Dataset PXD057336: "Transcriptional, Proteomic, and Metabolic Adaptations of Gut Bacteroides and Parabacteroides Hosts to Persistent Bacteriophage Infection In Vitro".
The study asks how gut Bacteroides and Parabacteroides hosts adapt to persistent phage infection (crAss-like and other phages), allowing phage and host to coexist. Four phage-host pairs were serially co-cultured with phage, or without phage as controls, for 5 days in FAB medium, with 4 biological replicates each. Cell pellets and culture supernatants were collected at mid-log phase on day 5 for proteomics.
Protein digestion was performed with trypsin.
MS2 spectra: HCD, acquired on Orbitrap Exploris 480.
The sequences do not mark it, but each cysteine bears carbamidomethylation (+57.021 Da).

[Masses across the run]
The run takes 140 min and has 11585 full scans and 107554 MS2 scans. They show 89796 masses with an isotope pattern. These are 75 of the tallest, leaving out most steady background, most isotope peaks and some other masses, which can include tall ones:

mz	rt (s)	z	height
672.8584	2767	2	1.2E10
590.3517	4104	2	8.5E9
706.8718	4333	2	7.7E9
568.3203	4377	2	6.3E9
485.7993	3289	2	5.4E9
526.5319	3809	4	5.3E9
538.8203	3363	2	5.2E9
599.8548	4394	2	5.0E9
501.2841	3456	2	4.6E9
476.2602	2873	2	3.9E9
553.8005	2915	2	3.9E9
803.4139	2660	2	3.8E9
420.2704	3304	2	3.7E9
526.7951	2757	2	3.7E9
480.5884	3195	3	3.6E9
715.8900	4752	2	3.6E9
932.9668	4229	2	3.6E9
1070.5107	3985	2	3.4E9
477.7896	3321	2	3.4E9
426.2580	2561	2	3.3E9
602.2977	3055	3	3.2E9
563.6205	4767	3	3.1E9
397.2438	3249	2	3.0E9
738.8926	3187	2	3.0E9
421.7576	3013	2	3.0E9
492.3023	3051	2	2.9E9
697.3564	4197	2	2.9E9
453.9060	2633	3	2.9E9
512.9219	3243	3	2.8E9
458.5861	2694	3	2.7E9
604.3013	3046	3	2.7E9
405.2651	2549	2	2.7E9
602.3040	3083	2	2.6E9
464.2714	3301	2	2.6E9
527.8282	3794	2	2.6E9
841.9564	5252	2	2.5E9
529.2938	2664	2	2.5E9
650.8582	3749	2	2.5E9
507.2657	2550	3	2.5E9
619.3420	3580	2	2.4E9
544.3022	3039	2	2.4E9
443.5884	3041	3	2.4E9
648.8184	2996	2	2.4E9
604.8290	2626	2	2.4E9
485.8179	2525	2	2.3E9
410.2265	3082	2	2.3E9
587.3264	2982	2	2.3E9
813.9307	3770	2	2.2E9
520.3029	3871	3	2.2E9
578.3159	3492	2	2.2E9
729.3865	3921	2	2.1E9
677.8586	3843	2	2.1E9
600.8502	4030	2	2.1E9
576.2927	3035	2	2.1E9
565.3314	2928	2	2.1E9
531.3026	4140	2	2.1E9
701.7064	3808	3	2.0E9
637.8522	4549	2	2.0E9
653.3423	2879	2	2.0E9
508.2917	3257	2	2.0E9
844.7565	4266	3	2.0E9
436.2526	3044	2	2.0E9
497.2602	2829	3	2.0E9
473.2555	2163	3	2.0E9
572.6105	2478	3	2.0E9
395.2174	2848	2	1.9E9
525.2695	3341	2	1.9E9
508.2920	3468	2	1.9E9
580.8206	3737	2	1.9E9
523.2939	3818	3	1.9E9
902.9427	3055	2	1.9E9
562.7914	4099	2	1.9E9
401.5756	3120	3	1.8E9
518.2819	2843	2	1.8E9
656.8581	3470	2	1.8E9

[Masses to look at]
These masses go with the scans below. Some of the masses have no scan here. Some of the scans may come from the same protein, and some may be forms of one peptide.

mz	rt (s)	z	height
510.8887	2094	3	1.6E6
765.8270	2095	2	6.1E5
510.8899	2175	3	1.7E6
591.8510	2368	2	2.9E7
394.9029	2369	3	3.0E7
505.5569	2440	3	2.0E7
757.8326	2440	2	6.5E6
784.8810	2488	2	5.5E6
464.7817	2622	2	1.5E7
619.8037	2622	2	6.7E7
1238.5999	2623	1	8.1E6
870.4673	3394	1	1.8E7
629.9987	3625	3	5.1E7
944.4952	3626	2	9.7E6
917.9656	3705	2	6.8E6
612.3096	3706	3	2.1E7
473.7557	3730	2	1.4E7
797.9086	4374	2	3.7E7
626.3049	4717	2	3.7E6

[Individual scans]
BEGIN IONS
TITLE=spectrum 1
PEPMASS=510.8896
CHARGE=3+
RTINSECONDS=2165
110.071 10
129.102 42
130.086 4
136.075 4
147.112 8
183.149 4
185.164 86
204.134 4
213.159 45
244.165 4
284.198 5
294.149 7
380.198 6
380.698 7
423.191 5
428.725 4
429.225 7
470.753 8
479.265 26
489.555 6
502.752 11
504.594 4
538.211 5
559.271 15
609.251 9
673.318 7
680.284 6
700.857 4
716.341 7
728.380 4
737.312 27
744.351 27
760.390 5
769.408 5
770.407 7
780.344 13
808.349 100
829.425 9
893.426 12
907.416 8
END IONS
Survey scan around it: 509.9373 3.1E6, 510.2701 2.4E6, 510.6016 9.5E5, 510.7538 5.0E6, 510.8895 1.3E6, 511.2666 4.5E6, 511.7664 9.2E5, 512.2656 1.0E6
Suggested sequence: HLDDEM[Oxidation]HETYPK
Confidence: 60%
Other possibilities: none
Source protein: Long-chain fatty acid--CoA ligase (DWX27_15745, A0A3E4KYR4, Bacteroides intestinalis), if the peptide is right
Matched peaks: 147.112 is y1 | 244.165 is y2 | 129.102 is y1-H2O | 130.086 is y1-NH3 | 489.555 is parent-CH4SO³⁺ | 110.071 is H immonium | 136.075 is Y immonium
Likely also present: LVAGAADM[Oxidation]EK, 2+, precursor 510.75. Ions: 213.159 is b2 | 284.198 is b3 | 423.191 is y3 | 609.251 is y5 | 737.312 is y7 | 808.349 is y8 | 907.416 is y9

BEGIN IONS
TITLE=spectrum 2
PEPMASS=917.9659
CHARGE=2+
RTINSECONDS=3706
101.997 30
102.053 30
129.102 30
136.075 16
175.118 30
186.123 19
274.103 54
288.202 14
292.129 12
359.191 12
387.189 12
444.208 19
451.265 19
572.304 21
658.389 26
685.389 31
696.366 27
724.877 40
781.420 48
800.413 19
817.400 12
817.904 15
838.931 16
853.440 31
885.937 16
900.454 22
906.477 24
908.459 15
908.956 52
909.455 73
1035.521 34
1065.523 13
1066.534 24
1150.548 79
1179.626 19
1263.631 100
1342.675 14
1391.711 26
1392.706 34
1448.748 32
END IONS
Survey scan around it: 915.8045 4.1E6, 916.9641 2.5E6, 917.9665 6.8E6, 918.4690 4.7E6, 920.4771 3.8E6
Suggested sequence: TGDLGKLDENNNLYIR
Confidence: 99%
Other possibilities: none
Source protein: Long-chain fatty acid--CoA ligase (DWX27_15745, A0A3E4KYR4, Bacteroides intestinalis)
Matched peaks: 175.118 is y1 | 288.202 is y2 | 451.265 is y3 | 906.477 is y7 | 1035.521 is y8 | 1150.548 is y9 | 1263.631 is y10 | 696.366 is y11²⁺ | 1448.748 is y12 | 724.877 is y12²⁺ | 781.420 is y13²⁺ | 838.931 is y14²⁺ | 274.103 is b3 | 387.189 is b4 | 444.208 is b5 | 572.304 is b6 | 685.389 is b7 | 800.413 is b8 | 359.191 is a4 | 908.956 is parent-H2O²⁺ | 909.455 is parent-NH3²⁺ | 186.123 is GK internal | 136.075 is Y immonium

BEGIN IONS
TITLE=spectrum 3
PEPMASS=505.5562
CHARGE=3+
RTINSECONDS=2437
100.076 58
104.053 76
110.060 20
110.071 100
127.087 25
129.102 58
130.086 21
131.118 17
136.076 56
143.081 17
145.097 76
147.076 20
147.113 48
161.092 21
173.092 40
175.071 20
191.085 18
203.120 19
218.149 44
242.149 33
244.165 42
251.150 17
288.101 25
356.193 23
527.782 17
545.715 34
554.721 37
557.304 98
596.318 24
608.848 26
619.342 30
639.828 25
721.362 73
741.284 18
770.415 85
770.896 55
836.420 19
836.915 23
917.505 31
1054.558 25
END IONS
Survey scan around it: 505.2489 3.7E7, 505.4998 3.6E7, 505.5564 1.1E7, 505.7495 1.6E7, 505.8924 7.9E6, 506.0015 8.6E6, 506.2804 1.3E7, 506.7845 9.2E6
Suggested sequence: HLDDEMHETYPK
Confidence: 90%
Other possibilities: none
Source protein: Long-chain fatty acid--CoA ligase (DWX27_15745, A0A3E4KYR4, Bacteroides intestinalis)
Matched peaks: 147.113 is y1 | 244.165 is y2 | 251.150 is b2 | 741.284 is b6 | 554.721 is b9²⁺ | 129.102 is y1-H2O | 130.086 is y1-NH3 | 545.715 is b9-H2O²⁺ | 104.053 is M immonium | 110.071 is H immonium | 136.076 is Y immonium

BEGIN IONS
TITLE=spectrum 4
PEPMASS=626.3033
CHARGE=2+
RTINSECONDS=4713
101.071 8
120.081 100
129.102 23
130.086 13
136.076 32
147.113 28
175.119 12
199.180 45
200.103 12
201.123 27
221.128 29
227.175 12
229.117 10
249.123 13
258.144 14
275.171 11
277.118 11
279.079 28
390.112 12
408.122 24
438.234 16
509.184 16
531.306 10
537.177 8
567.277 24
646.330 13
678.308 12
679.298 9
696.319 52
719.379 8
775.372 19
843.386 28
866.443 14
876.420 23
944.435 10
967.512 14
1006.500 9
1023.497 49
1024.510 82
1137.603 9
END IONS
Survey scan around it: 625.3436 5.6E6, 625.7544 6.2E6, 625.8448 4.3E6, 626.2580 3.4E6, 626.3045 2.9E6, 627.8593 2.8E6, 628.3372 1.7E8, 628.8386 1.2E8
Suggested sequence: EVFTEDGWLR
Confidence: 99%
Other possibilities: none
Source protein: Long-chain fatty acid--CoA ligase (DWX27_15745, A0A3E4KYR4, Bacteroides intestinalis)
Matched peaks: 175.119 is y1 | 531.306 is y4 | 646.330 is y5 | 775.372 is y6 | 876.420 is y7 | 1023.497 is y8 | 229.117 is b2 | 201.123 is a2 | 120.081 is F immonium

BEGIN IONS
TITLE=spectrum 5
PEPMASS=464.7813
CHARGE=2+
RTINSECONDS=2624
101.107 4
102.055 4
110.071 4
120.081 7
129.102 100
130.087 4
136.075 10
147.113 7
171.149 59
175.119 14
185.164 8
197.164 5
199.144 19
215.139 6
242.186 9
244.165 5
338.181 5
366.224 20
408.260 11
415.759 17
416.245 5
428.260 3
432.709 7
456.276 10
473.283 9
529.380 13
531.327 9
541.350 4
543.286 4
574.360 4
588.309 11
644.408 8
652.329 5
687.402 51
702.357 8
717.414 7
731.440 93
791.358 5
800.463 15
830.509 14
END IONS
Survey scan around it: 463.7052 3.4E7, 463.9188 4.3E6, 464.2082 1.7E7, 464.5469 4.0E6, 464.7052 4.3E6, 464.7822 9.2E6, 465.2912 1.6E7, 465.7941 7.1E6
Suggested sequence: KLVDALGGR
Confidence: 85%
Other possibilities: none
Source protein: Long-chain fatty acid--CoA ligase (DWX27_15745, A0A3E4KYR4, Bacteroides intestinalis)
Matched peaks: 175.119 is y1 | 473.283 is y5 | 588.309 is y6 | 800.463 is y8 | 242.186 is b2 | 456.276 is b4 | 101.107 is a1

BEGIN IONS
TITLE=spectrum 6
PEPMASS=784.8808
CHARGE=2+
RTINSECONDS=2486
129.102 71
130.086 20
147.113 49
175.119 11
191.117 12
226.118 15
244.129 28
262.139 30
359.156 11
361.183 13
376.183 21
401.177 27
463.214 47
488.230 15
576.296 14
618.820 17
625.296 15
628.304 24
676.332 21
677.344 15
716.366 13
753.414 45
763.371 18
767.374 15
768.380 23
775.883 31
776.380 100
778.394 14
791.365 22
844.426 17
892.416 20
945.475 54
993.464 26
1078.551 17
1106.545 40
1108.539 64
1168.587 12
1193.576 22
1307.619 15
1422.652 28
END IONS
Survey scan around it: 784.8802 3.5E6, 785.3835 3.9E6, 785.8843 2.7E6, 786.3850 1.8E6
Suggested sequence: REDVQYTTLSNDK
Confidence: 99%
Other possibilities: none
Source protein: Long-chain fatty acid--CoA ligase (DWX27_15745, A0A3E4KYR4, Bacteroides intestinalis)
Matched peaks: 147.113 is y1 | 262.139 is y2 | 376.183 is y3 | 463.214 is y4 | 576.296 is y5 | 677.344 is y6 | 778.394 is y7 | 1168.587 is y10 | 401.177 is b3 | 628.304 is b5 | 791.365 is b6 | 892.416 is b7 | 993.464 is b8 | 1106.545 is b9 | 1193.576 is b10 | 1307.619 is b11 | 1422.652 is b12 | 129.102 is y1-H2O | 130.086 is y1-NH3 | 244.129 is y2-H2O | 359.156 is y3-NH3 | 488.230 is b8-H2O²⁺ | 763.371 is a6 | 1078.551 is a9 | 775.883 is parent-H2O²⁺

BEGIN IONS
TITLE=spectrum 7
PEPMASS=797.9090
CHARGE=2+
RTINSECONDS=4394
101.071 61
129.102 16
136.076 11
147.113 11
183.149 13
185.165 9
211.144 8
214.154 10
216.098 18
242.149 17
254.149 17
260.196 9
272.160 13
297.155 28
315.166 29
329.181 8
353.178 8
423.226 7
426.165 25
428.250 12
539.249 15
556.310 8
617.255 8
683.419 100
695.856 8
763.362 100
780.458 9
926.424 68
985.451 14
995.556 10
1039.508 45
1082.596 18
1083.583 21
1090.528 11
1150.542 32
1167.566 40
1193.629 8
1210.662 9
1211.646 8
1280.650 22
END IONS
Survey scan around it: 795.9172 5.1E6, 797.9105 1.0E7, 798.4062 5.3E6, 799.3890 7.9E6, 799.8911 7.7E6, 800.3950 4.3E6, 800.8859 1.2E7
Suggested sequence: VSQIQLYPNEFEK
Confidence: 99%
Other possibilities: none
Source protein: Long-chain fatty acid--CoA ligase (DWX27_15745, A0A3E4KYR4, Bacteroides intestinalis)
Matched peaks: 147.113 is y1 | 423.226 is y3 | 763.362 is y6 | 926.424 is y7 | 1039.508 is y8 | 1167.566 is y9 | 1280.650 is y10 | 315.166 is b3 | 428.250 is b4 | 556.310 is b5 | 129.102 is y1-H2O | 1150.542 is y9-NH3 | 695.856 is y11-H2O²⁺ | 297.155 is b3-H2O | 214.154 is QI-CO internal | 216.098 is SQ internal | 242.149 is QI internal | 329.181 is SQI internal | 617.255 is PNEFE internal | 101.071 is Q immonium | 136.076 is Y immonium

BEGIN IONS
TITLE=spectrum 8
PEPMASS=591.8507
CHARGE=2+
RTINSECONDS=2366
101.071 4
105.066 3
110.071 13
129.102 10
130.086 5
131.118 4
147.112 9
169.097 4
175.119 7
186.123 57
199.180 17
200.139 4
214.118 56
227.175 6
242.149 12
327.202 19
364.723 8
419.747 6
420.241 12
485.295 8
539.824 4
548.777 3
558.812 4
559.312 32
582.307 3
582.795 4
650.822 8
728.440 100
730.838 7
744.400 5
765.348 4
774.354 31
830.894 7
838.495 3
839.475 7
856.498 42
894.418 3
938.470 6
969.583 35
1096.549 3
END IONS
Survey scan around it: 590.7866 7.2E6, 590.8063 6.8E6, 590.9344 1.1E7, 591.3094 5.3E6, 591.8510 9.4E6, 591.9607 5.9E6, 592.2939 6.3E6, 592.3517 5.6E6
Suggested sequence: NVIQPTINKR
Confidence: 90%
Other possibilities: none
Source protein: Long-chain fatty acid--CoA ligase (DWX27_15745, A0A3E4KYR4, Bacteroides intestinalis)
Matched peaks: 175.119 is y1 | 728.440 is y6 | 364.723 is y6²⁺ | 856.498 is y7 | 969.583 is y8 | 485.295 is y8²⁺ | 214.118 is b2 | 327.202 is b3 | 838.495 is y7-H2O | 839.475 is y7-NH3 | 419.747 is y7-H2O²⁺ | 420.241 is y7-NH3²⁺ | 186.123 is a2 | 242.149 is IQ internal | 101.071 is Q immonium

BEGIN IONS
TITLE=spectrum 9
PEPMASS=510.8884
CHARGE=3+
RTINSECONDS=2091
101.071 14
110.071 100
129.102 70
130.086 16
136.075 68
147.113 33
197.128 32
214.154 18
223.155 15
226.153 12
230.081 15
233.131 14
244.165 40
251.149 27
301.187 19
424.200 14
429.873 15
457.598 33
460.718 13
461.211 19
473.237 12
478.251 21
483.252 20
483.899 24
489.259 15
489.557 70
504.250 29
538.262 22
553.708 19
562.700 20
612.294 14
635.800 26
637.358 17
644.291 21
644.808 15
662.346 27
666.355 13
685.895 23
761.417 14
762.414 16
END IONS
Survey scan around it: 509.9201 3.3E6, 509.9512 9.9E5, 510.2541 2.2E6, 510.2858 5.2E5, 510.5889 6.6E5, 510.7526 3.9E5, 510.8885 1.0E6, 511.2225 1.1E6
Relative to scan 3, the neutral mass is about 16.00 Da heavier. Shared peaks include scan 3's b2, y1 and y2.
Suggested sequence: HLDDEM[Oxidation]HETYPK
Confidence: 90%
Other possibilities: none
Source protein: Long-chain fatty acid--CoA ligase (DWX27_15745, A0A3E4KYR4, Bacteroides intestinalis)
Matched peaks: 147.113 is y1 | 244.165 is y2 | 461.211 is y7²⁺ | 251.149 is b2 | 129.102 is y1-H2O | 130.086 is y1-NH3 | 226.153 is y2-H2O | 553.708 is b9-H2O²⁺ | 223.155 is a2 | 489.557 is parent-CH4SO³⁺ | 110.071 is H immonium | 136.075 is Y immonium

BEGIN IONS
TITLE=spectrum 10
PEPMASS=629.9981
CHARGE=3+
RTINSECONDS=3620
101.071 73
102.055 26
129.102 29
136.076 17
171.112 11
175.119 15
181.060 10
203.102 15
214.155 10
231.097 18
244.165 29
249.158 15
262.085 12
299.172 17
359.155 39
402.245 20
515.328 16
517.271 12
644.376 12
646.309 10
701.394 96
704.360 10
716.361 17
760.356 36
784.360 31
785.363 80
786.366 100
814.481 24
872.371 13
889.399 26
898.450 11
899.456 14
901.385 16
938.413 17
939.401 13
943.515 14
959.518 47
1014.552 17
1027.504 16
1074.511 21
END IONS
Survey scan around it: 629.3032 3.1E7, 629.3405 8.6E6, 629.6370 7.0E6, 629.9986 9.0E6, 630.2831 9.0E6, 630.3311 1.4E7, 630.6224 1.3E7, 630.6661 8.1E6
Suggested sequence: IYKENPEAEIGEIQVR
Confidence: 99%
Other possibilities: none
Source protein: Long-chain fatty acid--CoA ligase (DWX27_15745, A0A3E4KYR4, Bacteroides intestinalis)
Matched peaks: 175.119 is y1 | 402.245 is y3 | 515.328 is y4 | 644.376 is y5 | 701.394 is y6 | 814.481 is y7 | 943.515 is y8 | 1014.552 is y9 | 1074.511 is b9 | 517.271 is b4-NH3 | 249.158 is a2 | 101.071 is Q immonium | 102.055 is E immonium | 136.076 is Y immonium
Likely also present: EAVNDSGLDVENEDLNR, 3+, precursor 630.29. Ions: 760.356 is y6 | 786.366 is b8 | 889.399 is y7 | 901.385 is b9

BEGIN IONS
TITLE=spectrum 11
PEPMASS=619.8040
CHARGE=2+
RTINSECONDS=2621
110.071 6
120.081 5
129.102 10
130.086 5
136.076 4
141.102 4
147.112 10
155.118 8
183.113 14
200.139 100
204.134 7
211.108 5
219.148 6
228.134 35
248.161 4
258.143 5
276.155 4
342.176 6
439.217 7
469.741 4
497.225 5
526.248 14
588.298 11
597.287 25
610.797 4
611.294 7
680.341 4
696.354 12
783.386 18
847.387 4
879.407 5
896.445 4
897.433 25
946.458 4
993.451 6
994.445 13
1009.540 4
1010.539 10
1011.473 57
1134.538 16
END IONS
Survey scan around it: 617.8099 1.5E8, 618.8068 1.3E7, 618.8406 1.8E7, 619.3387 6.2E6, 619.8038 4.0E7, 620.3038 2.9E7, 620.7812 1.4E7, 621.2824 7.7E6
Suggested sequence: NLNNSVASYEK
Confidence: 99%
Other possibilities: none
Source protein: Long-chain fatty acid--CoA ligase (DWX27_15745, A0A3E4KYR4, Bacteroides intestinalis)
Matched peaks: 147.112 is y1 | 276.155 is y2 | 439.217 is y3 | 526.248 is y4 | 597.287 is y5 | 696.354 is y6 | 783.386 is y7 | 897.433 is y8 | 1011.473 is y9 | 228.134 is b2 | 342.176 is b3 | 129.102 is y1-H2O | 130.086 is y1-NH3 | 258.143 is y2-H2O | 993.451 is y9-H2O | 994.445 is y9-NH3 | 211.108 is b2-NH3 | 200.139 is a2 | 610.797 is parent-H2O²⁺ | 611.294 is parent-NH3²⁺ | 136.076 is Y immonium

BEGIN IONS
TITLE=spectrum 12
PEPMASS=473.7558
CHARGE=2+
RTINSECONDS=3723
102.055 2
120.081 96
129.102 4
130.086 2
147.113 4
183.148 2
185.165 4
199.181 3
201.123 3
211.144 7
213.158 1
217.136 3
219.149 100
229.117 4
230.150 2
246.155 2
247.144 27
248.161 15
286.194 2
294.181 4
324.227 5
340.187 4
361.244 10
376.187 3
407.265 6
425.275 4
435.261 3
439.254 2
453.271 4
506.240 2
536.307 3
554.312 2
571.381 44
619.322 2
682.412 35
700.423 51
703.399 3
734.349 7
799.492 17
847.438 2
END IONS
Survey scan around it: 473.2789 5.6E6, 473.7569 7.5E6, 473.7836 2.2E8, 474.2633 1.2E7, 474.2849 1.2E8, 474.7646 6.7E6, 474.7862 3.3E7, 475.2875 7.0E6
Suggested sequence: VLDIMEAR
Confidence: 90%
Other possibilities: none
Source protein: Long-chain fatty acid--CoA ligase (DWX27_15745, A0A3E4KYR4, Bacteroides intestinalis)
Matched peaks: 246.155 is y2 | 506.240 is y4 | 619.322 is y5 | 734.349 is y6 | 847.438 is y7 | 213.158 is b2 | 185.165 is a2 | 102.055 is E immonium
Likely also present: FVEPLITK, 2+, precursor 473.78. Ions: 147.113 is y1 | 247.144 is b2 | 248.161 is y2 | 361.244 is y3 | 376.187 is b3 | 571.381 is y5 | 700.423 is y6 | 799.492 is y7

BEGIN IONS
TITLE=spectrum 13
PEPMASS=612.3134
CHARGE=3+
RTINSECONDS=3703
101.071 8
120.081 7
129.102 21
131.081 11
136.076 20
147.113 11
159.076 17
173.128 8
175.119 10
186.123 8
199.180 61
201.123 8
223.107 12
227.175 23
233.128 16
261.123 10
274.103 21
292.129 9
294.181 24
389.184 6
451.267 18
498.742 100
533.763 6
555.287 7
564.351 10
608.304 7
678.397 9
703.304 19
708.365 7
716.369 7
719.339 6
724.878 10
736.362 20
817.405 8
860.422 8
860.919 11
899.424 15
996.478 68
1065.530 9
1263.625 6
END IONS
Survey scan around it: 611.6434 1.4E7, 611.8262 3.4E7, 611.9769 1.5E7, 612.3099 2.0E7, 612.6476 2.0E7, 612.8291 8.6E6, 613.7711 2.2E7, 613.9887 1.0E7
The same neutral mass as scan 2, at another charge and at about the same time. Recurring here: that scan's b3, y1, y3, y10 and y12²⁺.
Suggested sequence: TGDLGKLDENNNLYIR
Confidence: 99%
Other possibilities: none
Source protein: Long-chain fatty acid--CoA ligase (DWX27_15745, A0A3E4KYR4, Bacteroides intestinalis)
Matched peaks: 175.119 is y1 | 451.267 is y3 | 564.351 is y4 | 678.397 is y5 | 1263.625 is y10 | 724.878 is y12²⁺ | 159.076 is b2 | 274.103 is b3 | 716.369 is y12-NH3²⁺ | 131.081 is a2 | 136.076 is Y immonium
Likely also present: ILPYQQADFK, 2+, precursor 611.83. Ions: 147.113 is y1 | 227.175 is b2 | 294.181 is y2 | 608.304 is y5 | 736.362 is y6 | 899.424 is y7 | 996.478 is y8

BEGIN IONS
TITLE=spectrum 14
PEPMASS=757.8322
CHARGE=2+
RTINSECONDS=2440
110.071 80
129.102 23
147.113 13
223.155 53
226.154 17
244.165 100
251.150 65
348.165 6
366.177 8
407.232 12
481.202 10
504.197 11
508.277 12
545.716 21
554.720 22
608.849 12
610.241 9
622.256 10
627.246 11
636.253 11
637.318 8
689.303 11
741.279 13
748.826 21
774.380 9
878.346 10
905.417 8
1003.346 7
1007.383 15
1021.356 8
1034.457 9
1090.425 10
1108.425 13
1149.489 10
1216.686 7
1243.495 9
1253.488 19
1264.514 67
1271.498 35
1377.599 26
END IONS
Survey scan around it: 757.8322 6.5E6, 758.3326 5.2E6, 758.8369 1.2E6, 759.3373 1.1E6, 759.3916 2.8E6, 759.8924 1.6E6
The same neutral mass as scan 3, at another charge and at about the same time. Recurring here: that scan's b2, b6, b9²⁺, y1 and y2.
Suggested sequence: HLDDEMHETYPK
Confidence: 99%
Other possibilities: none
Source protein: Long-chain fatty acid--CoA ligase (DWX27_15745, A0A3E4KYR4, Bacteroides intestinalis)
Matched peaks: 147.113 is y1 | 244.165 is y2 | 407.232 is y3 | 508.277 is y4 | 637.318 is y5 | 774.380 is y6 | 905.417 is y7 | 1034.457 is y8 | 1149.489 is y9 | 1264.514 is y10 | 1377.599 is y11 | 689.303 is y11²⁺ | 251.150 is b2 | 366.177 is b3 | 481.202 is b4 | 610.241 is b5 | 741.279 is b6 | 878.346 is b7 | 1007.383 is b8 | 504.197 is b8²⁺ | 1108.425 is b9 | 554.720 is b9²⁺ | 1271.498 is b10 | 636.253 is b10²⁺ | 129.102 is y1-H2O | 226.154 is y2-H2O | 348.165 is b3-H2O | 1090.425 is b9-H2O | 545.716 is b9-H2O²⁺ | 1253.488 is b10-H2O | 627.246 is b10-H2O²⁺ | 223.155 is a2 | 748.826 is parent-H2O²⁺ | 110.071 is H immonium

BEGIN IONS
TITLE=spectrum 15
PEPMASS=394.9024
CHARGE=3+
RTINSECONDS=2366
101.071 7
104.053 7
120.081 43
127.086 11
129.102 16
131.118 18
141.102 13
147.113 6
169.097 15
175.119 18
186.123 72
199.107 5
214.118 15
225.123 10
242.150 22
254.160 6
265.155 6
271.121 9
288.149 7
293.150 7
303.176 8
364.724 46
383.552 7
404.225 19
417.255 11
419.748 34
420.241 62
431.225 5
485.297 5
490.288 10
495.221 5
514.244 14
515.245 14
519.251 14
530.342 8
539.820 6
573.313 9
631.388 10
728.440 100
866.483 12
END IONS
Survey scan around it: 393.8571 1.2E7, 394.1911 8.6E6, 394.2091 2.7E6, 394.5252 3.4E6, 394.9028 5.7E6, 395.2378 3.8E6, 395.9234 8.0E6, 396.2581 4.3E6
Same neutral mass as scan 8, in a different charge state and at about the same time. Recurring here: that scan's b2, y1, y6, y6²⁺ and y8²⁺.
Suggested sequence: NVIQPTINKR
Confidence: 99%
Other possibilities: none
Source protein: Long-chain fatty acid--CoA ligase (DWX27_15745, A0A3E4KYR4, Bacteroides intestinalis)
Matched peaks: 175.119 is y1 | 417.255 is y3 | 530.342 is y4 | 631.388 is y5 | 728.440 is y6 | 364.724 is y6²⁺ | 485.297 is y8²⁺ | 214.118 is b2 | 419.748 is y7-H2O²⁺ | 420.241 is y7-NH3²⁺ | 186.123 is a2 | 199.107 is PT internal | 242.150 is IQ internal | 101.071 is Q immonium

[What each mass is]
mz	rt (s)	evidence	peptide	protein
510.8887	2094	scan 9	HLDDEM[Oxidation]HETYPK	Long-chain fatty acid--CoA ligase (A0A3E4KYR4)
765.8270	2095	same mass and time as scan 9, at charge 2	HLDDEM[Oxidation]HETYPK	Long-chain fatty acid--CoA ligase (A0A3E4KYR4)
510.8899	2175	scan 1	HLDDEM[Oxidation]HETYPK (uncertain)	Long-chain fatty acid--CoA ligase (A0A3E4KYR4), if the peptide is right
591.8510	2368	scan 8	NVIQPTINKR	Long-chain fatty acid--CoA ligase (A0A3E4KYR4)
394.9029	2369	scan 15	NVIQPTINKR	Long-chain fatty acid--CoA ligase (A0A3E4KYR4)
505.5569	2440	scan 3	HLDDEMHETYPK	Long-chain fatty acid--CoA ligase (A0A3E4KYR4)
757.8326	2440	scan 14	HLDDEMHETYPK	Long-chain fatty acid--CoA ligase (A0A3E4KYR4)
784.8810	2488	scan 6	REDVQYTTLSNDK	Long-chain fatty acid--CoA ligase (A0A3E4KYR4)
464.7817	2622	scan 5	KLVDALGGR	Long-chain fatty acid--CoA ligase (A0A3E4KYR4)
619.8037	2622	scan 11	NLNNSVASYEK	Long-chain fatty acid--CoA ligase (A0A3E4KYR4)
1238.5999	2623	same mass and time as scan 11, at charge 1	NLNNSVASYEK	Long-chain fatty acid--CoA ligase (A0A3E4KYR4)
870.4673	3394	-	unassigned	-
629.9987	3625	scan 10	IYKENPEAEIGEIQVR	Long-chain fatty acid--CoA ligase (A0A3E4KYR4)
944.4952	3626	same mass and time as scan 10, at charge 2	IYKENPEAEIGEIQVR	Long-chain fatty acid--CoA ligase (A0A3E4KYR4)
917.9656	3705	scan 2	TGDLGKLDENNNLYIR	Long-chain fatty acid--CoA ligase (A0A3E4KYR4)
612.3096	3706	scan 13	TGDLGKLDENNNLYIR	Long-chain fatty acid--CoA ligase (A0A3E4KYR4)
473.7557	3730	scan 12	VLDIMEAR	Long-chain fatty acid--CoA ligase (A0A3E4KYR4)
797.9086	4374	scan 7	VSQIQLYPNEFEK	Long-chain fatty acid--CoA ligase (A0A3E4KYR4)
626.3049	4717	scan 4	EVFTEDGWLR	Long-chain fatty acid--CoA ligase (A0A3E4KYR4)

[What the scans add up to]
- Scans 2, 3, 4, 5, 6, 7, 8, 9, 10, 11, 12, 13, 14 and 15: 10 peptides of Long-chain fatty acid--CoA ligase (DWX27_15745, A0A3E4KYR4, Bacteroides intestinalis). These scans cover residues 151-162, 166-178, 284-293, 315-323, 378-401, 418-443 and 517-540 of its 557 residues. Scan 1 may belong here too.